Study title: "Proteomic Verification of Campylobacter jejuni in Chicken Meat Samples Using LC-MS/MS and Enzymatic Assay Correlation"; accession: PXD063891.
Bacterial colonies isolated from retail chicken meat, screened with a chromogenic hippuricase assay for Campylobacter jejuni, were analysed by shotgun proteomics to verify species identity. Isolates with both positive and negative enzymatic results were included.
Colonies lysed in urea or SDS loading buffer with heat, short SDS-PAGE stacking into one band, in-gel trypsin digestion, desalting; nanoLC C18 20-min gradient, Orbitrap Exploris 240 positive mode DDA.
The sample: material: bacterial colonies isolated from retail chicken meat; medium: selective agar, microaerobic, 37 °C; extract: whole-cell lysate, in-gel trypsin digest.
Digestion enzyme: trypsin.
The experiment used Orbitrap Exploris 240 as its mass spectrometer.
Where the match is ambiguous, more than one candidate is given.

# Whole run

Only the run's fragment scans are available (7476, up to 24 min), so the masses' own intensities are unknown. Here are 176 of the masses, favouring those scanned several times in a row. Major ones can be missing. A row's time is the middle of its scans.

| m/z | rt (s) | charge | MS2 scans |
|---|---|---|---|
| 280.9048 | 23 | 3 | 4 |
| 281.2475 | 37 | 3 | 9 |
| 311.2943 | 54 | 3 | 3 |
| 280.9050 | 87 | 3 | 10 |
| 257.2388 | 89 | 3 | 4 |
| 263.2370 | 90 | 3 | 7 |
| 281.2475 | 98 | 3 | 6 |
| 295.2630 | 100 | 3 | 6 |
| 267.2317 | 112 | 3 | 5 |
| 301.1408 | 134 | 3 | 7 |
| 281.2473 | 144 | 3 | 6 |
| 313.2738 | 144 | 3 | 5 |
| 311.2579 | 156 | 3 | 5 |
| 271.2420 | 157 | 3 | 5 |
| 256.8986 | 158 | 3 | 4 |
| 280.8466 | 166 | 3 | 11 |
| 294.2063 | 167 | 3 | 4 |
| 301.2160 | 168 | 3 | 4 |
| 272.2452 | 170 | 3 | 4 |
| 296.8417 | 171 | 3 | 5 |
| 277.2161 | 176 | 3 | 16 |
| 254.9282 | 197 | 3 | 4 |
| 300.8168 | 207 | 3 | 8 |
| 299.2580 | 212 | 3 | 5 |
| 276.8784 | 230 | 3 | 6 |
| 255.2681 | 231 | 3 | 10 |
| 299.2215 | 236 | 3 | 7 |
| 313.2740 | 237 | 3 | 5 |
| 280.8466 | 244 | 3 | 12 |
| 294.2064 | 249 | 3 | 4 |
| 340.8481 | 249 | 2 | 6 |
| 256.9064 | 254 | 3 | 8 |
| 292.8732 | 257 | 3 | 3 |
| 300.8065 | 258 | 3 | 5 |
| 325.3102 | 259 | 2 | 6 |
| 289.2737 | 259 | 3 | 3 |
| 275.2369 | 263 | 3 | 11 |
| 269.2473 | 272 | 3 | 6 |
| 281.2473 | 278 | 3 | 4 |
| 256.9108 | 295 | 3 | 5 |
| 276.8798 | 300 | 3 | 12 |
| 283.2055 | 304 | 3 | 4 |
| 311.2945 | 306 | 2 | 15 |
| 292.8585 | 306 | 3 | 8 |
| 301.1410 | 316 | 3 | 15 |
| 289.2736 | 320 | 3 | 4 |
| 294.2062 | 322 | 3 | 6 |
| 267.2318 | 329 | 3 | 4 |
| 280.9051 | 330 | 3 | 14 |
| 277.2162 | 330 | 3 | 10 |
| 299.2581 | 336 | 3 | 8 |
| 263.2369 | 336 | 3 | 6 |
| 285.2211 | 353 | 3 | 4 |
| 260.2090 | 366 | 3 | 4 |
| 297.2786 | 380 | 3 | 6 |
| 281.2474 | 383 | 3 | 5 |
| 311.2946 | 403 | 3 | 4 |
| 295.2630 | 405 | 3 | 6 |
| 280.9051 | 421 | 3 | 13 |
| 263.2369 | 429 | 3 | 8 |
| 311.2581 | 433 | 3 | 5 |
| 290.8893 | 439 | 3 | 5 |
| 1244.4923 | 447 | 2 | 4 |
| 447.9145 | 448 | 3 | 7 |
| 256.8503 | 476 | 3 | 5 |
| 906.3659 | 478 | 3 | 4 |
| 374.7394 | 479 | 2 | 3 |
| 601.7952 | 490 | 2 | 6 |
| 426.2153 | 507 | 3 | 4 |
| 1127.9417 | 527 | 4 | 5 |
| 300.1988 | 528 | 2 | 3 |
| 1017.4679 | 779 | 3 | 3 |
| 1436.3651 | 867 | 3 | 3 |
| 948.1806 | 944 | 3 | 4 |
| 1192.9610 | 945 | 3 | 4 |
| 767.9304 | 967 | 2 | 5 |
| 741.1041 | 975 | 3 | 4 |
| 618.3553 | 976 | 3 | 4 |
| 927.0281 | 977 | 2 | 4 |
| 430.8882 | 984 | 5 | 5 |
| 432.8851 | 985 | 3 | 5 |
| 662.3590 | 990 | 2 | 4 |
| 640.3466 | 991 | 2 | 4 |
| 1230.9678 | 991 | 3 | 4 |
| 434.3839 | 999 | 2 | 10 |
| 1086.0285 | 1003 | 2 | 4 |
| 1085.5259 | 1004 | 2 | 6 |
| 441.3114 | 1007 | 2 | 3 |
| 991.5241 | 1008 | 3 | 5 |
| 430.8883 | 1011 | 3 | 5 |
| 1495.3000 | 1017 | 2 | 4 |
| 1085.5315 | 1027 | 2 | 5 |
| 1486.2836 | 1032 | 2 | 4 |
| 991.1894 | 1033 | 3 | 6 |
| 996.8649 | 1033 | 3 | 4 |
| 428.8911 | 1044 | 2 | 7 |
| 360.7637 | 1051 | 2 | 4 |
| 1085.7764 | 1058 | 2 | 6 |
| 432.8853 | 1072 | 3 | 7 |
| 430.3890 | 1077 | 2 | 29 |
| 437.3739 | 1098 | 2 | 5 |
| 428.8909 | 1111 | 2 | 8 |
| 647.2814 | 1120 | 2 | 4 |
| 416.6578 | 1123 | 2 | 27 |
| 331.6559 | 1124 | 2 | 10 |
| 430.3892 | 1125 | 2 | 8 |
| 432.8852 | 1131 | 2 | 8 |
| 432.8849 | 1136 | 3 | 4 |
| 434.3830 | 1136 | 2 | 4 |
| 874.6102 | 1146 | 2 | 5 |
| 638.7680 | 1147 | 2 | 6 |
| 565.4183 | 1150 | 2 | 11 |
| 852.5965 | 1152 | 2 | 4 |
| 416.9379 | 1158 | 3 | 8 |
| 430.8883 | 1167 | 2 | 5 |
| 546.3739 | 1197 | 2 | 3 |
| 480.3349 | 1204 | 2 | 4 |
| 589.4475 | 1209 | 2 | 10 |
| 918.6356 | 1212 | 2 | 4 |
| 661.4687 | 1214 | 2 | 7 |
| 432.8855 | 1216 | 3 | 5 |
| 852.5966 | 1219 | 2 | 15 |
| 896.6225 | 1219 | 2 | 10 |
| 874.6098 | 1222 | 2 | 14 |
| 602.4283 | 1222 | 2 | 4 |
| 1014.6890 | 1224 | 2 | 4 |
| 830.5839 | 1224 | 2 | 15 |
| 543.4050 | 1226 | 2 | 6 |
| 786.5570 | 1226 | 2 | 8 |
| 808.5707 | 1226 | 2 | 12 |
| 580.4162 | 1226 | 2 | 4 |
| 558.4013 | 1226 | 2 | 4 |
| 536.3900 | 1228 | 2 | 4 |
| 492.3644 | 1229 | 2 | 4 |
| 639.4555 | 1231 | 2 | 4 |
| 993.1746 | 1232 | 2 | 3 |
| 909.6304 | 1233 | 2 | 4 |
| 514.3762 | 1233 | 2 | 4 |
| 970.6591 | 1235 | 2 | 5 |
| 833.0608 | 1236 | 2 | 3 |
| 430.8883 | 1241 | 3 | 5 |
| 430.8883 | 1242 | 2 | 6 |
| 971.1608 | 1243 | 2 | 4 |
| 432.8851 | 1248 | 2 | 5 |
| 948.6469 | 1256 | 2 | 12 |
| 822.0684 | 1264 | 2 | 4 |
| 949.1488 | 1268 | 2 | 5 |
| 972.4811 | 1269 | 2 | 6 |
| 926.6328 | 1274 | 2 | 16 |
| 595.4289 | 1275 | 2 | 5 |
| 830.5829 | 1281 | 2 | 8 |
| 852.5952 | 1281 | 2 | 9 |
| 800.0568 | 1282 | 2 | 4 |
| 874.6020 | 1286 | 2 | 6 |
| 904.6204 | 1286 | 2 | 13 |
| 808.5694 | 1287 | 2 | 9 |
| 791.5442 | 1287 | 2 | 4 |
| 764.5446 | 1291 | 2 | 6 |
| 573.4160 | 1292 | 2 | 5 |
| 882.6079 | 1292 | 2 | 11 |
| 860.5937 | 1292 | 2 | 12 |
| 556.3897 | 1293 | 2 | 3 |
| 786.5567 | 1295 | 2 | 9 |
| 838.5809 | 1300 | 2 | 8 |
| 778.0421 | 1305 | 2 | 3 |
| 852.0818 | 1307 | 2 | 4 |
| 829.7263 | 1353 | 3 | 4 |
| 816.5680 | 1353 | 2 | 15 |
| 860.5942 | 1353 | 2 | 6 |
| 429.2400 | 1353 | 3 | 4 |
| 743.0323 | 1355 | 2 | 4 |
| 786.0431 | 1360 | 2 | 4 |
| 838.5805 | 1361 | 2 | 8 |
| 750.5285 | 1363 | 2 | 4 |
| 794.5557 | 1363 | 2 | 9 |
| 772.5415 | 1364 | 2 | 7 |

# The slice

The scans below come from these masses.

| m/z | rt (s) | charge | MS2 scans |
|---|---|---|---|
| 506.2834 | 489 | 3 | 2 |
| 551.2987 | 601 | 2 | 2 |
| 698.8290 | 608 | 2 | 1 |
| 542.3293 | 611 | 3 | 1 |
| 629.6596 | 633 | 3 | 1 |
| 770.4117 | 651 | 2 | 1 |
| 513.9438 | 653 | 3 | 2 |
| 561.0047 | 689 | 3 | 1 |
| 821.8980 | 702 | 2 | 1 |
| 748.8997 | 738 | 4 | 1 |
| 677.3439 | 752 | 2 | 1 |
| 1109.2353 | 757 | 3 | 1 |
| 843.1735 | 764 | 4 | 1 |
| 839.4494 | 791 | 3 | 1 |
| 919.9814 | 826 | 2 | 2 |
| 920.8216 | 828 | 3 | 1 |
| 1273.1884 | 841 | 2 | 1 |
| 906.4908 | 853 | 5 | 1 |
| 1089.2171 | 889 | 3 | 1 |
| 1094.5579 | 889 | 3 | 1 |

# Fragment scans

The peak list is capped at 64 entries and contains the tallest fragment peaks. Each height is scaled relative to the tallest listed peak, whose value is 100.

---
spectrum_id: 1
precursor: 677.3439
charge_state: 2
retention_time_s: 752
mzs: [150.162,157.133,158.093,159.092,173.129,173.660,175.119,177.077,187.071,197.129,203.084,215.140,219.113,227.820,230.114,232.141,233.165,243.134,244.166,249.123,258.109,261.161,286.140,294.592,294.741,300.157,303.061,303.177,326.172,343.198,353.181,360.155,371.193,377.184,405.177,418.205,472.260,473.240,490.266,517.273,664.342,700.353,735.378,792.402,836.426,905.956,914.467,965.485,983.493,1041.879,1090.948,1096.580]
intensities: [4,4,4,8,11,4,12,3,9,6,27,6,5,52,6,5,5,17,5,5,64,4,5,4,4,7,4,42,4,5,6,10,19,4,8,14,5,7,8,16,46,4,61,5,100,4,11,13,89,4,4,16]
Sequence: AGELFTAFVDAGR, probability 99%
Marked peaks:
| m/z | ion |
|---|---|
| 158.093 | y1-NH3 |
| 175.119 | y1 |
| 187.071 | internal-GE |
| 215.140 | internal-EL-CO |
| 219.113 | internal-AF |
| 230.114 | a3 |
| 232.141 | y2 |
| 233.165 | internal-LF-CO |
| 243.134 | internal-EL |
| 249.123 | internal-FT |
| 258.109 | b3 |
| 261.161 | internal-LF |
| 286.140 | internal-VDA |
| 300.157 | internal-GEL |
| 303.177 | y3 |
| 343.198 | a4 |
| 353.181 | b4-H2O |
| 371.193 | b4 |
| 418.205 | y4 |
| 517.273 | y5 |
| 664.342 | y6 |
| 735.378 | y7 |
| 836.426 | y8 |
| 965.485 | y9-H2O |
| 983.493 | y9 |
| 1096.580 | y10 |

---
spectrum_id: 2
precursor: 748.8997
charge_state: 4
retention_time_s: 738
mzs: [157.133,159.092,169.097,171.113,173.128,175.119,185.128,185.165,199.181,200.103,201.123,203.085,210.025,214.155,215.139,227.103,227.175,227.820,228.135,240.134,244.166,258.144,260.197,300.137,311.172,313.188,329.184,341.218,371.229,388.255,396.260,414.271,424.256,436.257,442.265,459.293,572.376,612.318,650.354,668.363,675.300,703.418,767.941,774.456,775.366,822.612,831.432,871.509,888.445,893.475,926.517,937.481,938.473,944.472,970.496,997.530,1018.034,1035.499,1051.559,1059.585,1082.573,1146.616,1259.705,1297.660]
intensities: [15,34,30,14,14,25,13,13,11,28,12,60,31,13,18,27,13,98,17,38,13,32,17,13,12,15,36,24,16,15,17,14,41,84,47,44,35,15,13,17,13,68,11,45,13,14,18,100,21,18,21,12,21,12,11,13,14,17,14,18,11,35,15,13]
Sequence: EKAIPEYGLDNIDFKISSTPAMLAQLK, probability 99%
Marked peaks:
| m/z | ion |
|---|---|
| 157.133 | internal-AI-CO |
| 169.097 | internal-PA |
| 171.113 | internal-GL |
| 173.128 | internal-IS-CO |
| 185.128 | internal-AI |
| 200.103 | internal-AQ |
| 201.123 | internal-IS |
| 203.085 | internal-AM |
| 227.103 | internal-PE |
| 228.135 | internal-NI |
| 240.134 | b2-H2O |
| 258.144 | b2 |
| 260.197 | y2 |
| 300.137 | internal-PAM |
| 311.172 | b3-H2O |
| 313.188 | internal-LAQ |
| 329.184 | b3 |
| 371.229 | y3-NH3 |
| 388.255 | y3 |
| 414.271 | a4 |
| 424.256 | b4-H2O |
| 436.257 | y8^2+ |
| 442.265 | b4 |
| 459.293 | y4 |
| 572.376 | y5 |
| 612.318 | internal-PAMLAQ |
| 650.354 | b6-H2O |
| 668.363 | b6 |
| 675.300 | internal-PEYGLD |
| 703.418 | y6 |
| 767.941 | y14^2+ |
| 774.456 | y7 |
| 831.432 | b7 |
| 871.509 | y8 |
| 888.445 | b8 |
| 1059.585 | y10 |
| 1146.616 | y11 |
| 1259.705 | y12 |

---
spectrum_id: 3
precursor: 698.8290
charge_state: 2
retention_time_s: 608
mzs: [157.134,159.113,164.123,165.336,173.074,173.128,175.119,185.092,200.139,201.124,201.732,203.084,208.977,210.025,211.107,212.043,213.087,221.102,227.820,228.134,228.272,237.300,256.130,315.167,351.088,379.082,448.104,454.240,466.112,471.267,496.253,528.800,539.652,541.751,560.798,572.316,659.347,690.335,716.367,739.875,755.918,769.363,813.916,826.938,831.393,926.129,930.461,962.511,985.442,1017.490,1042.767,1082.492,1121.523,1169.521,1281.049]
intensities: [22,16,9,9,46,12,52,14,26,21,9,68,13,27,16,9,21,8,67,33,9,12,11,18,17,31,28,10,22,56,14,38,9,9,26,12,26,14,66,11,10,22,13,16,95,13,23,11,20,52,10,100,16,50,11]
Sequence: NLSPSESWSYAR, probability 99%
Marked peaks:
| m/z | ion |
|---|---|
| 175.119 | y1 |
| 200.139 | a2 |
| 211.107 | b2-NH3 |
| 228.134 | b2 |
| 315.167 | b3 |
| 496.253 | y4 |
| 541.751 | y9^2+ |
| 769.363 | y6 |
| 985.442 | y8 |
| 1082.492 | y9 |
| 1169.521 | y10 |

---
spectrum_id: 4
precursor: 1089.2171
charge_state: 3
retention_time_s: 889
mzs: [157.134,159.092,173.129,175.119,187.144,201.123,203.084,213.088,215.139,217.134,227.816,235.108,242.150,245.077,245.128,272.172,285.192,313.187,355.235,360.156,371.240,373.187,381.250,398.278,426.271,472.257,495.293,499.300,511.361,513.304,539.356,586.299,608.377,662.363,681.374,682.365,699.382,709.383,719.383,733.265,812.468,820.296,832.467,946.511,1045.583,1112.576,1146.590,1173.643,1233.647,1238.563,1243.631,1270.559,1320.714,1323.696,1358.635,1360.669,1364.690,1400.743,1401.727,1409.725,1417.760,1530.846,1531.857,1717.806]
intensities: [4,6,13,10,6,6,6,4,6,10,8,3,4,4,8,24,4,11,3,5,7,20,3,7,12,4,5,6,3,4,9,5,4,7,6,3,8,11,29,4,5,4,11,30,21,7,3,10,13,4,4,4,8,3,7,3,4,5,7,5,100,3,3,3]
Sequence: IAAGILSWGQDMDFETLPFQVNLGYQVPR, probability 99%
Marked peaks:
| m/z | ion |
|---|---|
| 157.134 | a2 |
| 159.092 | imm. W |
| 173.129 | internal-LS-CO |
| 175.119 | y1 |
| 187.144 | internal-TL-CO |
| 201.123 | internal-LS |
| 215.139 | internal-TL |
| 217.134 | internal-PF-CO |
| 242.150 | internal-AGI |
| 245.128 | internal-PF |
| 272.172 | y2 |
| 285.192 | a4 |
| 313.187 | b4 |
| 355.235 | internal-AGIL |
| 371.240 | y3 |
| 373.187 | internal-PFQ |
| 398.278 | a5 |
| 426.271 | b5 |
| 472.257 | internal-PFQV |
| 499.300 | y4 |
| 511.361 | a6 |
| 539.356 | b6 |
| 586.299 | internal-PFQVN |
| 608.377 | b7-H2O |
| 662.363 | y5 |
| 699.382 | internal-PFQVNL |
| 709.383 | y12^2+ |
| 719.383 | y6 |
| 812.468 | b8 |
| 832.467 | y7 |
| 946.511 | y8 |
| 1045.583 | y9 |
| 1112.576 | b11 |
| 1173.643 | y10 |
| 1320.714 | y11 |
| 1358.635 | b13 |
| 1400.743 | y12-NH3 |
| 1417.760 | y12 |
| 1530.846 | y13 |
| 1531.857 | y13 iso1 |
| 1717.806 | b16-H2O |

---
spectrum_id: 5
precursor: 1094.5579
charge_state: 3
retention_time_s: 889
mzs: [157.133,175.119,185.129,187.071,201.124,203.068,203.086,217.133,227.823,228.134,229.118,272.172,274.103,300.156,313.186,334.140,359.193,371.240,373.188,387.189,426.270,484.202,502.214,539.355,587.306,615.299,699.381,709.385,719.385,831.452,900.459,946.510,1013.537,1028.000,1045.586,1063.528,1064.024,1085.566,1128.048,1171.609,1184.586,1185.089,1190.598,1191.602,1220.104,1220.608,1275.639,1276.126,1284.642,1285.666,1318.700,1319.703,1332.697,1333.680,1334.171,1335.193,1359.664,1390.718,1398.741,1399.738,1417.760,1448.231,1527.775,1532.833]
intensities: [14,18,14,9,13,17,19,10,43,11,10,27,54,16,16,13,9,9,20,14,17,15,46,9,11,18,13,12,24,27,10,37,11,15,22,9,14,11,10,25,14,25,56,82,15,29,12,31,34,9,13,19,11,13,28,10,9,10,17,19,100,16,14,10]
Compared with scan 4, this peptide measures about 16.02 Da heavier. Shared peaks include scan 4's y1, y2, y3, y6, y8, y9, y12 and y12^2+.
Sequence: IAAGILSWGQDM(+15.99)DFETLPFQVNLGYQVPR, probability 70%; else IAAGILSW(+15.99)GQDMDFETLPFQVNLGYQVPR, probability 20%
Marked peaks under the best match:
| m/z | ion |
|---|---|
| 157.133 | a2 |
| 175.119 | y1 |
| 185.129 | b2 |
| 272.172 | y2 |
| 313.186 | b4 |
| 371.240 | y3 |
| 373.188 | internal-PFQ |
| 426.270 | b5 |
| 539.355 | b6 |
| 699.381 | internal-PFQVNL |
| 709.385 | y12^2+ |
| 719.385 | y6 |
| 946.510 | y8 |
| 1045.586 | y9 |
| 1417.760 | y12 |

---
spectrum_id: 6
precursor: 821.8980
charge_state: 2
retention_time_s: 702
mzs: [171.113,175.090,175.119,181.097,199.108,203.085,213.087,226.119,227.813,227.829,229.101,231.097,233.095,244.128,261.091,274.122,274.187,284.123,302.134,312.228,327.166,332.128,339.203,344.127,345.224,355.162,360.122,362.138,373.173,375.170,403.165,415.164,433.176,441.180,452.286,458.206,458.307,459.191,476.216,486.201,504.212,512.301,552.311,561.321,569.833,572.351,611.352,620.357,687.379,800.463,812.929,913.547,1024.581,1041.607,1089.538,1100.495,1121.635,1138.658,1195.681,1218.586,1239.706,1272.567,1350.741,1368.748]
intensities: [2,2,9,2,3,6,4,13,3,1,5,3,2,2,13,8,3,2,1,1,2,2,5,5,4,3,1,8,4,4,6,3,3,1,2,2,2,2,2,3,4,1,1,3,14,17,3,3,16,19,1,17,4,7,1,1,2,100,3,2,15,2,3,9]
Sequence: LASVTAAYWTEMSGR, probability 60%; else other, probability 40%
Marked peaks:
| m/z | ion |
|---|---|
| 175.119 | y1 |
| 1100.495 | y9 |
| 1272.567 | y11 |

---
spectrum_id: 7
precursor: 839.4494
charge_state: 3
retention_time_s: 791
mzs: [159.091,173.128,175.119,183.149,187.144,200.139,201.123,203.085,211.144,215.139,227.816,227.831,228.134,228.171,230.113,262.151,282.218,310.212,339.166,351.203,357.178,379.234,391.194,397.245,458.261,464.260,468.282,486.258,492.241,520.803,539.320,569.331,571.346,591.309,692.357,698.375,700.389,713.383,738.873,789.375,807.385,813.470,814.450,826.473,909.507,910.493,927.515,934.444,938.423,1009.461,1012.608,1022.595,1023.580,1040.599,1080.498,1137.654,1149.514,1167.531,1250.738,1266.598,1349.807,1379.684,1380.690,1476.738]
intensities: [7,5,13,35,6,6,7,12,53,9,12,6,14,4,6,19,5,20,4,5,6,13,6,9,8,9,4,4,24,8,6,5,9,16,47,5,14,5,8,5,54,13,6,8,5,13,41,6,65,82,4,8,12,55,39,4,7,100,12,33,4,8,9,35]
Sequence: LTKDIELNIPLVSAAMDTVTESR, probability 99%
Marked peaks:
| m/z | ion |
|---|---|
| 173.128 | internal-TV-CO |
| 175.119 | y1 |
| 183.149 | internal-IP-CO |
| 187.144 | a2 |
| 200.139 | internal-LN-CO |
| 201.123 | internal-TV |
| 203.085 | internal-AM |
| 211.144 | internal-IP |
| 215.139 | b2 |
| 228.134 | internal-LN |
| 230.113 | internal-SAA |
| 262.151 | y2 |
| 310.212 | internal-PLV |
| 339.166 | internal-ELN-H2O |
| 357.178 | internal-ELN |
| 391.194 | y3 |
| 397.245 | internal-PLVS |
| 458.261 | b4 |
| 464.260 | b8^2+ |
| 468.282 | internal-PLVSA |
| 486.258 | internal-KDIE |
| 492.241 | y4 |
| 520.803 | b9^2+ |
| 539.320 | internal-PLVSAA |
| 569.331 | b10^2+ |
| 571.346 | b5 |
| 591.309 | y5 |
| 692.357 | y6 |
| 700.389 | b6 |
| 738.873 | y14^2+ |
| 789.375 | y7-H2O |
| 807.385 | y7 |
| 813.470 | b7 |
| 909.507 | b8-H2O |
| 910.493 | b8-NH3 |
| 927.515 | b8 |
| 938.423 | y8 |
| 1009.461 | y9 |
| 1012.608 | a9 |
| 1022.595 | b9-H2O |
| 1023.580 | b9-NH3 |
| 1040.599 | b9 |
| 1080.498 | y10 |
| 1137.654 | b10 |
| 1149.514 | y11-H2O |
| 1167.531 | y11 |
| 1250.738 | b11 |
| 1266.598 | y12 |
| 1349.807 | b12 |
| 1379.684 | y13 |
| 1380.690 | y13 iso1 |
| 1476.738 | y14 |

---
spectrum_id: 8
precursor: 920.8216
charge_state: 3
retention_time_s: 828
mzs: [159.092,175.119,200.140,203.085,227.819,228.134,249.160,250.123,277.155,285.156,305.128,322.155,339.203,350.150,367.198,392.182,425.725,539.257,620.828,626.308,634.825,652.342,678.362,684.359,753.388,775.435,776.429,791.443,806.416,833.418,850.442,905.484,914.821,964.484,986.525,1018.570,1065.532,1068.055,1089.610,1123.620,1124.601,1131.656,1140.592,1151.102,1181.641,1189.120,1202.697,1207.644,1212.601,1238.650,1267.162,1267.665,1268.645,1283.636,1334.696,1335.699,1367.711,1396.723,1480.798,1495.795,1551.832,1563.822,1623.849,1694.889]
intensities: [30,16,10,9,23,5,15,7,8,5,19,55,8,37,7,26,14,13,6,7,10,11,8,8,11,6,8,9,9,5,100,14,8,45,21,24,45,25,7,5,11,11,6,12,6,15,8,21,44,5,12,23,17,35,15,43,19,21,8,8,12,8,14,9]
Sequence: QVGVEIYGGPLLNSWLDRELAFAGR, probability 90%
Marked peaks:
| m/z | ion |
|---|---|
| 159.092 | imm. W |
| 175.119 | y1 |
| 200.140 | a2 |
| 228.134 | b2 |
| 285.156 | b3 |
| 367.198 | b4-NH3 |
| 914.821 | precursor-H2O^3+ |
| 986.525 | y18^2+ |
| 1068.055 | y19^2+ |
| 1124.601 | y20^2+ |
| 1189.120 | y21^2+ |
| 1238.650 | y22^2+ |
| 1267.162 | y23^2+ |
| 1267.665 | y23^2+ iso1 |
Looks chimeric with: WYIGGLIEHAGAVLAFTNPTINSYR (3+), giving b2 350.150, y4 539.257, y5 652.342, y6 753.388, y7 850.442, y8 964.484, y9 1065.532, b10 1140.592, y10 1212.601, b12 1268.645, y11 1283.636, b13 1367.711, y12 1396.723, b14 1480.798, y13 1495.795, b15 1551.832, y15 1623.849, y16 1694.889

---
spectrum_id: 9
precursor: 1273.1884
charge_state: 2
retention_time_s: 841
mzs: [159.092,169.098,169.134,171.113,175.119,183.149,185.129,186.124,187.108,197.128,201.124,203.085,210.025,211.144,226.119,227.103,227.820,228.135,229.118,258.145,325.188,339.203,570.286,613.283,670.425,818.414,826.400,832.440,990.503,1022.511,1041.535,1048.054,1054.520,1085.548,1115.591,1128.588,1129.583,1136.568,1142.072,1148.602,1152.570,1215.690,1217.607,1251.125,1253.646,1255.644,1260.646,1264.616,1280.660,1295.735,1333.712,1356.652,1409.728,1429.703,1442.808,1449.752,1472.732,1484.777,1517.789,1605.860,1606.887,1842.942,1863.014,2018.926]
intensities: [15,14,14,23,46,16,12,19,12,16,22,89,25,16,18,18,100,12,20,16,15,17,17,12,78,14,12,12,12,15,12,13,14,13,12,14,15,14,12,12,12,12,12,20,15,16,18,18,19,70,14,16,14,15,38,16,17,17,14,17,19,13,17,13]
Sequence: INVDGALGSLYFPGTAAIDPALLTR, probability 90%
Marked peaks:
| m/z | ion |
|---|---|
| 175.119 | y1 |
| 228.135 | b2 |
| 258.145 | internal-LGS |
| 570.286 | b6 |
| 670.425 | y6 |
| 1085.548 | b11-H2O |
| 1295.735 | y13 |
| 1442.808 | y14 |
| 1605.860 | y15 |
| 1863.014 | y18 |

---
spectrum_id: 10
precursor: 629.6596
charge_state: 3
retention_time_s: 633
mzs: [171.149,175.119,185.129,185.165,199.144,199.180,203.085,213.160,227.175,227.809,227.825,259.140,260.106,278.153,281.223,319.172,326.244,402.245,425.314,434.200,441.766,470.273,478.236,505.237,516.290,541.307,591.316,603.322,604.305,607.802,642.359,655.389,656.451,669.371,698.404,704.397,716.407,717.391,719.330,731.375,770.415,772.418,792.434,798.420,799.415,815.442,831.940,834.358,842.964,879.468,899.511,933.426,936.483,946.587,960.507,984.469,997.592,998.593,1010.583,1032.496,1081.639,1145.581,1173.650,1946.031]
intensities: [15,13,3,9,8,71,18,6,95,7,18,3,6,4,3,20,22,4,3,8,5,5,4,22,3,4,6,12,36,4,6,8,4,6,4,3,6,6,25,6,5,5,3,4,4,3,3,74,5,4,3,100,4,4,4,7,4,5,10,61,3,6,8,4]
Sequence: LRAEAQEEGAQIIAEMK, probability 90%
Marked peaks:
| m/z | ion |
|---|---|
| 278.153 | y2 |
| 470.273 | b4 |
| 478.236 | y4 |
| 541.307 | b5 |
| 591.316 | y5 |
| 669.371 | b6 |
| 704.397 | y6 |
| 770.415 | a7 |
| 798.420 | b7 |
| 815.442 | y7-NH3 |
| 960.507 | y9 |
| 984.469 | b9 |
Looks chimeric with: LLVVDDVADSGR (2+), giving y1 175.119, b2 227.175, y3 319.172, b3 326.244, b4 425.314, y4 434.200, y5 505.237, y6 604.305, y7 719.330, y8 834.358, y9 933.426, y10 1032.496, y11 1145.581

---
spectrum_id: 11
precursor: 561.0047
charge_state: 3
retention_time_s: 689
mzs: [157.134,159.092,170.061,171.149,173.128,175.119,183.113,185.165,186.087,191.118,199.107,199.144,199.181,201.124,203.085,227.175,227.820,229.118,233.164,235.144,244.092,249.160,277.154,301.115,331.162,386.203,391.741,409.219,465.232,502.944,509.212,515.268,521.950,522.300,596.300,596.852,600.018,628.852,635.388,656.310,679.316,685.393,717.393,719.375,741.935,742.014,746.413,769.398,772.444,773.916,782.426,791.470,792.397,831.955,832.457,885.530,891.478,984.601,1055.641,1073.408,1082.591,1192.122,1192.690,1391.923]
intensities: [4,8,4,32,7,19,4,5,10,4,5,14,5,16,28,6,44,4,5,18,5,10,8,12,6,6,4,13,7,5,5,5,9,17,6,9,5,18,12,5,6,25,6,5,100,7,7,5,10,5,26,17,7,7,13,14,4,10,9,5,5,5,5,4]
Sequence: VVLLNERDEVLLIR, probability 90%
Marked peaks:
| m/z | ion |
|---|---|
| 171.149 | a2 |
| 175.119 | y1 |
| 199.144 | b2 |
| 628.852 | y10^2+ |
| 685.393 | y11^2+ |
| 741.935 | y12^2+ |
| 791.470 | y13^2+ |

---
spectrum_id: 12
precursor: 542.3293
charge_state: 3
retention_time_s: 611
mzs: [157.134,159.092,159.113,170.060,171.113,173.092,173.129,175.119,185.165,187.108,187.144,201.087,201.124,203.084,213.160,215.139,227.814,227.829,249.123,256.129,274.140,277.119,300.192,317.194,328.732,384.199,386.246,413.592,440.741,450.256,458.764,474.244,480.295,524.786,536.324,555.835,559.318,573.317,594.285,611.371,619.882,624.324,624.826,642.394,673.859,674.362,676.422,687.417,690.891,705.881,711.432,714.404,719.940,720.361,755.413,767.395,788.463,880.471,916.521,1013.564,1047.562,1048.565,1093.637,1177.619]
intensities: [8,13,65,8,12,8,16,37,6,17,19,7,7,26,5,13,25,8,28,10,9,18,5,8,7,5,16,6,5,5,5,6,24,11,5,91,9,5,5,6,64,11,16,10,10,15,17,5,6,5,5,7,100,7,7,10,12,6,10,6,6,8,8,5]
Sequence: SVSIKPLEDRIVIR, probability 99%
Marked peaks:
| m/z | ion |
|---|---|
| 159.113 | a2 |
| 173.129 | internal-SI-CO |
| 175.119 | y1 |
| 185.165 | internal-IV-CO |
| 187.108 | b2 |
| 201.124 | internal-SI |
| 213.160 | internal-IV |
| 256.129 | b3-H2O |
| 274.140 | b3 |
| 300.192 | internal-VSI |
| 328.732 | y5^2+ |
| 386.246 | y6^2+ |
| 480.295 | y12^3+ |
| 536.324 | precursor-H2O^3+ |
| 555.835 | y9^2+ |
| 611.371 | y10-NH3^2+ |
| 619.882 | y10^2+ |
| 676.422 | y11^2+ |
| 711.432 | y12-NH3^2+ |
| 719.940 | y12^2+ |
| 1093.637 | y9-NH3 |

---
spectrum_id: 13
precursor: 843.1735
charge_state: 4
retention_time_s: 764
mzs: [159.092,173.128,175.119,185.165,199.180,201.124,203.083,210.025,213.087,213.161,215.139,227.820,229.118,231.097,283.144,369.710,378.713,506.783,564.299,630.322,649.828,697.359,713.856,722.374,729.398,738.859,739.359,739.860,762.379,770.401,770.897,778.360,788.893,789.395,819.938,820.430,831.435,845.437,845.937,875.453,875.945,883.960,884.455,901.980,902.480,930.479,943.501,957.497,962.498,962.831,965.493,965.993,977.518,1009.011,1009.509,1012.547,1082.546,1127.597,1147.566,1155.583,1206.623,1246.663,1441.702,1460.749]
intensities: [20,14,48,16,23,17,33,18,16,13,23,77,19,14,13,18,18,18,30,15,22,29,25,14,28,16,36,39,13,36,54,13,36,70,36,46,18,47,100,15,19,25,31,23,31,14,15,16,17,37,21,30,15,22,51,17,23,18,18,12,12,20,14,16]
Sequence: LKNESGLSFTEFSYQVLQGNDYLELYRR, probability 90%
Marked peaks:
| m/z | ion |
|---|---|
| 175.119 | y1 |
| 506.783 | y7^2+ |
| 564.299 | y8^2+ |
| 649.828 | y10^2+ |
| 713.856 | y11^2+ |
| 770.401 | y12^2+ |
| 770.897 | y12^2+ iso1 |
| 819.938 | y13^2+ |
| 875.453 | y14-NH3^2+ |
| 883.960 | y14^2+ |
| 884.455 | y14^2+ iso1 |
| 965.493 | y15^2+ |
| 965.993 | y15^2+ iso1 |
| 1009.011 | y16^2+ |
| 1009.509 | y16^2+ iso1 |
| 1012.547 | y7 |
| 1082.546 | y17^2+ |
| 1127.597 | y8 |

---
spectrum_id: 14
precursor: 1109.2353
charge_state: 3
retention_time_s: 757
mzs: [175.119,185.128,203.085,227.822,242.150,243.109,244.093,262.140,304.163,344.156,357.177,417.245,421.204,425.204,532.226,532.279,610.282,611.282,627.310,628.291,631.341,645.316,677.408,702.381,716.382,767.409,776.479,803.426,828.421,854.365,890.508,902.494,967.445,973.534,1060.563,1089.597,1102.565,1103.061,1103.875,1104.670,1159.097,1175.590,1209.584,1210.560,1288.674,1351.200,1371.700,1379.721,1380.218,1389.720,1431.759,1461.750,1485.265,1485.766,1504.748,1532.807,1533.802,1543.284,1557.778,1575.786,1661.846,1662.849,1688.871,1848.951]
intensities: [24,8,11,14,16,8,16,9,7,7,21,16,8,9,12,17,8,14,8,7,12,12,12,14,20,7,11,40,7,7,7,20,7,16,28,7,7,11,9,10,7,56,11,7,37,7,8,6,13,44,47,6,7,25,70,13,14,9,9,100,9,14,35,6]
Sequence: IQDPNGPSSLLGGLESVETPDDQTVVFNLKR, probability 90%
Marked peaks:
| m/z | ion |
|---|---|
| 175.119 | y1 |
| 242.150 | b2 |
| 357.177 | b3 |
| 677.408 | y5 |
| 716.382 | y12^2+ |
| 776.479 | y6 |
| 1102.565 | y20^2+ |
| 1103.061 | y20^2+ iso1 |
| 1159.097 | y21^2+ |
| 1351.200 | y25^2+ |
| 1379.721 | y26^2+ |
| 1380.218 | y26^2+ iso1 |
| 1431.759 | y12 |
| 1485.265 | y28^2+ |
| 1532.807 | y13 |
| 1533.802 | y13 iso1 |
| 1661.846 | y14 |
| 1662.849 | y14 iso1 |

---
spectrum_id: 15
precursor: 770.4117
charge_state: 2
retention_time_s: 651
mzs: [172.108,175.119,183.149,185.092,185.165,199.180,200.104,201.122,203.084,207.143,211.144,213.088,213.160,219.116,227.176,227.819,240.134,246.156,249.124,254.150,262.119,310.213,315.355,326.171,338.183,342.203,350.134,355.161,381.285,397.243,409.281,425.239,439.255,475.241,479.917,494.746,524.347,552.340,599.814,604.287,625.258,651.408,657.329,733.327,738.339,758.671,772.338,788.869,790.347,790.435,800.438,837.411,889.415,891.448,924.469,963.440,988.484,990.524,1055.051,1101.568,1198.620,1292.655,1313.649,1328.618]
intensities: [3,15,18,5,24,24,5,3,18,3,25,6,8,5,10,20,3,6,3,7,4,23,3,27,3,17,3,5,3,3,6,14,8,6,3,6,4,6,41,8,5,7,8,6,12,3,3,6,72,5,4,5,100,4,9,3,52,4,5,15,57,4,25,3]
Sequence: ILDPLVVGEEHYR, probability 99%
Marked peaks:
| m/z | ion |
|---|---|
| 175.119 | y1 |
| 183.149 | internal-PL-CO |
| 185.092 | internal-DP-CO |
| 185.165 | internal-LV-CO |
| 199.180 | a2 |
| 211.144 | internal-PL |
| 213.088 | internal-DP |
| 213.160 | internal-LV |
| 227.176 | b2 |
| 310.213 | internal-PLV |
| 326.171 | internal-LDP |
| 338.183 | y2 |
| 342.203 | b3 |
| 409.281 | internal-PLVV |
| 425.239 | internal-DPLV |
| 439.255 | b4 |
| 475.241 | y3 |
| 494.746 | y8^2+ |
| 524.347 | a5 |
| 552.340 | b5 |
| 599.814 | y10^2+ |
| 604.287 | y4 |
| 651.408 | b6 |
| 657.329 | y11^2+ |
| 733.327 | y5 |
| 772.338 | y6-H2O |
| 790.347 | y6 |
| 889.415 | y7 |
| 988.484 | y8 |
| 1101.568 | y9 |
| 1198.620 | y10 |
| 1313.649 | y11 |

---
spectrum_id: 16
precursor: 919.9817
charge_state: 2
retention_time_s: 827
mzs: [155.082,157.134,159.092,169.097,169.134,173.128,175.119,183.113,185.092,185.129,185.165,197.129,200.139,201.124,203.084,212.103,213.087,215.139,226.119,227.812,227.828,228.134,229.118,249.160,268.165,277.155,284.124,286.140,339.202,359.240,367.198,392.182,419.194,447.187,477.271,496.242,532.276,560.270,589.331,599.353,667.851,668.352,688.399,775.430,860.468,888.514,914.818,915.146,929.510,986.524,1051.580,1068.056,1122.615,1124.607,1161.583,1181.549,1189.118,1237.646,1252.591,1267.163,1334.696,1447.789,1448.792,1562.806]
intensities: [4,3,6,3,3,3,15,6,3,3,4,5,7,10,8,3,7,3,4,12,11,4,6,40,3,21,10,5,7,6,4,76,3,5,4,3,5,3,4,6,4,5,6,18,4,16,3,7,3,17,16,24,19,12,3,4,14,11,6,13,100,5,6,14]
Sequence: YIDLPDAYLSVTEALR, probability 99%
Marked peaks:
| m/z | ion |
|---|---|
| 157.134 | internal-AL-CO |
| 173.128 | internal-LS-CO |
| 175.119 | y1 |
| 183.113 | internal-LS-H2O |
| 185.092 | internal-PD-CO |
| 185.129 | internal-AL |
| 201.124 | internal-LS |
| 213.087 | internal-PD |
| 229.118 | internal-ID |
| 249.160 | a2 |
| 277.155 | b2 |
| 284.124 | internal-PDA |
| 359.240 | y3 |
| 392.182 | b3 |
| 447.187 | internal-PDAY |
| 560.270 | internal-PDAYL |
| 589.331 | y5 |
| 667.851 | y12^2+ |
| 668.352 | y12^2+ iso1 |
| 688.399 | y6 |
| 775.430 | y7 |
| 888.514 | y8 |
| 1051.580 | y9 |
| 1122.615 | y10 |
| 1237.646 | y11 |
| 1334.696 | y12 |
| 1447.789 | y13 |
| 1448.792 | y13 iso1 |
| 1562.806 | y14 |

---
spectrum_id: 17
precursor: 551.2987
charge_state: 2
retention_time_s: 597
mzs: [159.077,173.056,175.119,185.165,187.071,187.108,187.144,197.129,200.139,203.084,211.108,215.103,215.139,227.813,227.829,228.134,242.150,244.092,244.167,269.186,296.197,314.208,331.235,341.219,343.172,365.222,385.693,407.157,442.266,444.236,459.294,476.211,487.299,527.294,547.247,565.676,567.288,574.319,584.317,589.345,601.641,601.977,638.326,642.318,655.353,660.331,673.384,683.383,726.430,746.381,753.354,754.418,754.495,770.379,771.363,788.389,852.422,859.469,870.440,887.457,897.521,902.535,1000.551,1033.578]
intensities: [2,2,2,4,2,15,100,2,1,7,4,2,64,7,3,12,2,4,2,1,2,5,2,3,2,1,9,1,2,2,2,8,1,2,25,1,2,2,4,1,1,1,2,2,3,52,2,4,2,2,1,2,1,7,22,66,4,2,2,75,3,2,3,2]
Sequence: TLVQLARDAD, probability 99%
Marked peaks:
| m/z | ion |
|---|---|
| 187.071 | y2-H2O |
| 187.144 | a2 |
| 197.129 | b2-H2O |
| 200.139 | internal-VQ-CO |
| 215.139 | b2 |
| 228.134 | internal-VQ |
| 242.150 | internal-QL |
| 296.197 | b3-H2O |
| 314.208 | b3 |
| 341.219 | internal-LVQ |
| 343.172 | internal-ARD |
| 385.693 | y7-H2O^2+ |
| 442.266 | b4 |
| 444.236 | y8^2+ |
| 476.211 | y4 |
| 547.247 | y5 |
| 642.318 | y6-H2O |
| 660.331 | y6 |
| 770.379 | y7-H2O |
| 771.363 | y7-NH3 |
| 788.389 | y7 |
| 887.457 | y8 |
| 897.521 | b8 |
| 1000.551 | y9 |

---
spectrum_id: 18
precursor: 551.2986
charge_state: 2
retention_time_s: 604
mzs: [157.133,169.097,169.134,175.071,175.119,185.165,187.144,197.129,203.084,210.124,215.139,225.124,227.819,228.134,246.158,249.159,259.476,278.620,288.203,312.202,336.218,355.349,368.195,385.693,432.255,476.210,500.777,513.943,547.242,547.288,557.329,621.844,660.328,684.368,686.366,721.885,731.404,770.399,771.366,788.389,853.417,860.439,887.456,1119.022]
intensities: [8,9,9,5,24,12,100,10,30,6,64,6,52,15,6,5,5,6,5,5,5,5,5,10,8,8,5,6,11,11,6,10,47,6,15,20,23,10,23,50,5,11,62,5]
The same precursor as scan 17 and at about the same time. The peaks in common include scan 17's b2, y4, y5, y6, y7 and y8.
Sequence: TLVQLARDAD, probability 99%
Marked peaks:
| m/z | ion |
|---|---|
| 187.144 | a2 |
| 197.129 | b2-H2O |
| 215.139 | b2 |
| 228.134 | internal-VQ |
| 385.693 | y7-H2O^2+ |
| 476.210 | y4 |
| 500.777 | y9^2+ |
| 547.242 | y5 |
| 660.328 | y6 |
| 771.366 | y7-NH3 |
| 788.389 | y7 |
| 887.456 | y8 |

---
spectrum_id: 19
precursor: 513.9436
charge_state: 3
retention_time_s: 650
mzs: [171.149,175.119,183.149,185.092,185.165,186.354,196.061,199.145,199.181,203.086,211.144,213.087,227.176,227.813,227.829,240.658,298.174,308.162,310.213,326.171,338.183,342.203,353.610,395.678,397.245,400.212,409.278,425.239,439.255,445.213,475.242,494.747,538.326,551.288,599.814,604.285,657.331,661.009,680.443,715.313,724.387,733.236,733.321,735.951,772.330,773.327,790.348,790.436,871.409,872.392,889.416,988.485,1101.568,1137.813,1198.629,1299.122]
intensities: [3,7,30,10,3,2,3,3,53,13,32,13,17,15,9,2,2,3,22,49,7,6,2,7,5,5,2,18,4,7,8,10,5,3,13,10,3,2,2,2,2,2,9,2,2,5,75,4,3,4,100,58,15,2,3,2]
Same neutral mass as scan 15, at another charge and at about the same time. Shared peaks include scan 15's y6, y7, y8, y8^2+, y9, y10, y10^2+ and y11^2+.
Sequence: ILDPLVVGEEHYR, probability 99%
Marked peaks:
| m/z | ion |
|---|---|
| 171.149 | internal-VV-CO |
| 175.119 | y1 |
| 183.149 | internal-PL-CO |
| 185.092 | internal-DP-CO |
| 199.145 | internal-VV |
| 199.181 | a2 |
| 211.144 | internal-PL |
| 213.087 | internal-DP |
| 227.176 | b2 |
| 310.213 | internal-PLV |
| 326.171 | internal-LDP |
| 338.183 | y2 |
| 342.203 | b3 |
| 395.678 | y6^2+ |
| 400.212 | y10^3+ |
| 409.278 | internal-PLVV |
| 425.239 | internal-DPLV |
| 439.255 | b4 |
| 445.213 | y7^2+ |
| 475.242 | y3 |
| 494.747 | y8^2+ |
| 551.288 | y9^2+ |
| 599.814 | y10^2+ |
| 604.285 | y4 |
| 657.331 | y11^2+ |
| 715.313 | y5-H2O |
| 733.321 | y5 |
| 773.327 | y6-NH3 |
| 790.348 | y6 |
| 871.409 | y7-H2O |
| 872.392 | y7-NH3 |
| 889.416 | y7 |
| 988.485 | y8 |
| 1101.568 | y9 |
| 1198.629 | y10 |

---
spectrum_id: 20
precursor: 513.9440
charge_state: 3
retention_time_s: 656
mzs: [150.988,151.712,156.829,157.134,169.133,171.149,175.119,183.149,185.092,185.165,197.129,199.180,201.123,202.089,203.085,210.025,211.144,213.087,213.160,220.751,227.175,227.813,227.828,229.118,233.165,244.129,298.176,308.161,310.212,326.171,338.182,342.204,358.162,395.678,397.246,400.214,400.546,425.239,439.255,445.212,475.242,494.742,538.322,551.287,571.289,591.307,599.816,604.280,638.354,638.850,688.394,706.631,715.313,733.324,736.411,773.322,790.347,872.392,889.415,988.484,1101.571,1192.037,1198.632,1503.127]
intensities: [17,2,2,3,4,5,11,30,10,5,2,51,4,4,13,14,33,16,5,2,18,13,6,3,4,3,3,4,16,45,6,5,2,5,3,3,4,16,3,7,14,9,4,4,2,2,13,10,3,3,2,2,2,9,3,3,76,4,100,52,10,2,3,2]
Same precursor as scan 19 and at about the same time. The peaks in common include scan 19's y7^2+, y8, y8^2+, y9, y9^2+, y10, y10^2+ and y10^3+.
Sequence: ILDPLVVGEEHYR, probability 99%
Marked peaks:
| m/z | ion |
|---|---|
| 175.119 | y1 |
| 183.149 | internal-PL-CO |
| 185.092 | internal-DP-CO |
| 185.165 | internal-LV-CO |
| 199.180 | a2 |
| 201.123 | internal-LD-CO |
| 211.144 | internal-PL |
| 213.087 | internal-DP |
| 213.160 | internal-LV |
| 227.175 | b2 |
| 229.118 | internal-LD |
| 310.212 | internal-PLV |
| 326.171 | internal-LDP |
| 338.182 | y2 |
| 342.204 | b3 |
| 358.162 | y5-H2O^2+ |
| 395.678 | y6^2+ |
| 400.214 | y10^3+ |
| 400.546 | y10^3+ iso1 |
| 425.239 | internal-DPLV |
| 439.255 | b4 |
| 445.212 | y7^2+ |
| 475.242 | y3 |
| 494.742 | y8^2+ |
| 551.287 | y9^2+ |
| 591.307 | y10-NH3^2+ |
| 599.816 | y10^2+ |
| 604.280 | y4 |
| 715.313 | y5-H2O |
| 733.324 | y5 |
| 773.322 | y6-NH3 |
| 790.347 | y6 |
| 872.392 | y7-NH3 |
| 889.415 | y7 |
| 988.484 | y8 |
| 1101.571 | y9 |
| 1198.632 | y10 |

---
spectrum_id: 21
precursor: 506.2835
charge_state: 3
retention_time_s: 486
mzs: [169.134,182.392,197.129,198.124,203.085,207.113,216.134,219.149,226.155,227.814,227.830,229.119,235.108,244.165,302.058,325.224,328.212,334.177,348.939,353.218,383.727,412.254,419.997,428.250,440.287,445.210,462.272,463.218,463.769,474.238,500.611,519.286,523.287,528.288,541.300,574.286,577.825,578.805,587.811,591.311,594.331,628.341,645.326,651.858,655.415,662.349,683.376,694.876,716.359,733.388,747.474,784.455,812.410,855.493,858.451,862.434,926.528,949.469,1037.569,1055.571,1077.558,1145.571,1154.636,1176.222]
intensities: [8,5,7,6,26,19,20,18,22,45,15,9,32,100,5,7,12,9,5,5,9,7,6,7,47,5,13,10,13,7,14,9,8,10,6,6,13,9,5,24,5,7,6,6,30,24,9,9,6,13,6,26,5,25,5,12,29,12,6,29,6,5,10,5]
Sequence: KSFVEAAESKPVPK, probability 99%
Marked peaks:
| m/z | ion |
|---|---|
| 169.134 | internal-PV-CO |
| 197.129 | internal-PV |
| 198.124 | b2-H2O |
| 207.113 | internal-SF-CO |
| 216.134 | b2 |
| 226.155 | y2-H2O |
| 229.119 | internal-VE |
| 235.108 | internal-SF |
| 244.165 | y2 |
| 325.224 | y3-H2O |
| 328.212 | y6^2+ |
| 334.177 | internal-SFV |
| 383.727 | y7-H2O^2+ |
| 412.254 | internal-SKPV |
| 428.250 | y8^2+ |
| 440.287 | y4 |
| 462.272 | b4 |
| 463.218 | internal-SFVE |
| 463.769 | y9^2+ |
| 500.611 | precursor-NH3^3+ |
| 519.286 | y10-H2O^2+ |
| 528.288 | y10^2+ |
| 574.286 | b5-NH3 |
| 577.825 | y11^2+ |
| 578.805 | b11-H2O^2+ |
| 587.811 | b11^2+ |
| 591.311 | b5 |
| 628.341 | b12-H2O^2+ |
| 645.326 | b6-NH3 |
| 655.415 | y6 |
| 662.349 | b6 |
| 694.876 | y13^2+ |
| 716.359 | b7-NH3 |
| 733.388 | b7 |
| 784.455 | y7 |
| 855.493 | y8 |
| 862.434 | b8 |
| 926.528 | y9 |
| 949.469 | b9 |
| 1037.569 | y10-H2O |
| 1055.571 | y10 |
| 1077.558 | b10 |
| 1154.636 | y11 |

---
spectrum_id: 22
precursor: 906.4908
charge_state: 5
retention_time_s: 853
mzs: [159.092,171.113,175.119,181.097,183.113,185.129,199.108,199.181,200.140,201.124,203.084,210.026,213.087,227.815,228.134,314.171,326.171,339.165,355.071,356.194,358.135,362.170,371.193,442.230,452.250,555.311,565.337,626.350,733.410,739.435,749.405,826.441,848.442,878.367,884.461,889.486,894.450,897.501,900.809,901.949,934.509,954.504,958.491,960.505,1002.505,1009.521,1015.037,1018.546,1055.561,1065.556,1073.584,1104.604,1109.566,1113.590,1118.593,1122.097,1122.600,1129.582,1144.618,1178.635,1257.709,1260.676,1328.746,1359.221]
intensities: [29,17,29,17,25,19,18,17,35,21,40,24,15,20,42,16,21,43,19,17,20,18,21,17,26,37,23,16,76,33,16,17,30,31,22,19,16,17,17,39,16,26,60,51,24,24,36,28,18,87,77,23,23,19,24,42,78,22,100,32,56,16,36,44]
Sequence: QVQLIQDFKPDIITATPTYLLTILDEFHKQGIDPTSTSLK, probability 90%
Marked peaks:
| m/z | ion |
|---|---|
| 200.140 | a2 |
| 228.134 | b2 |
| 326.171 | internal-PDI |
| 339.165 | b3-NH3 |
| 356.194 | b3 |
| 362.170 | internal-PTY |
| 371.193 | internal-TATP |
| 452.250 | b4-NH3 |
| 565.337 | b5-NH3 |
| 733.410 | y7 |
| 848.442 | y8 |
| 897.501 | b16-H2O^2+ |
| 901.949 | y16^2+ |
| 954.504 | b8-H2O |
| 958.491 | y17^2+ |
| 1015.037 | y18^2+ |
| 1018.546 | y10 |
| 1065.556 | y19^2+ |
| 1113.590 | y20-NH3^2+ |
| 1122.097 | y20^2+ |
| 1122.600 | y20^2+ iso1 |
| 1129.582 | y11-NH3 |
| 1178.635 | y21^2+ |
| 1359.221 | y24^2+ |

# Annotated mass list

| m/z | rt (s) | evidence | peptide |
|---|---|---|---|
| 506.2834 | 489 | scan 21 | KSFVEAAESKPVPK |
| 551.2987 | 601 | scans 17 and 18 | TLVQLARDAD |
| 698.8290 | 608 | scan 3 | NLSPSESWSYAR |
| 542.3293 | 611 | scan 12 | SVSIKPLEDRIVIR |
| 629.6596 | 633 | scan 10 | LRAEAQEEGAQIIAEMK |
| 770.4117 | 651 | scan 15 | ILDPLVVGEEHYR |
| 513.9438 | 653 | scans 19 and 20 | ILDPLVVGEEHYR |
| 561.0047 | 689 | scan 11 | VVLLNERDEVLLIR |
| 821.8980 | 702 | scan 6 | LASVTAAYWTEMSGR (uncertain) |
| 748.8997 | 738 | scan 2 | EKAIPEYGLDNIDFKISSTPAMLAQLK |
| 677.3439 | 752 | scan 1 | AGELFTAFVDAGR |
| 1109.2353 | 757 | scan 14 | IQDPNGPSSLLGGLESVETPDDQTVVFNLKR |
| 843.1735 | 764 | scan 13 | LKNESGLSFTEFSYQVLQGNDYLELYRR |
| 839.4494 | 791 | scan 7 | LTKDIELNIPLVSAAMDTVTESR |
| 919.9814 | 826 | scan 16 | YIDLPDAYLSVTEALR |
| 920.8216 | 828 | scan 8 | QVGVEIYGGPLLNSWLDRELAFAGR |
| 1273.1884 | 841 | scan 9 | INVDGALGSLYFPGTAAIDPALLTR |
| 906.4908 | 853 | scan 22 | QVQLIQDFKPDIITATPTYLLTILDEFHKQGIDPTSTSLK |
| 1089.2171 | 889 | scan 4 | IAAGILSWGQDMDFETLPFQVNLGYQVPR |
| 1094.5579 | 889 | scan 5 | IAAGILSWGQDM(+15.99)DFETLPFQVNLGYQVPR (site uncertain) |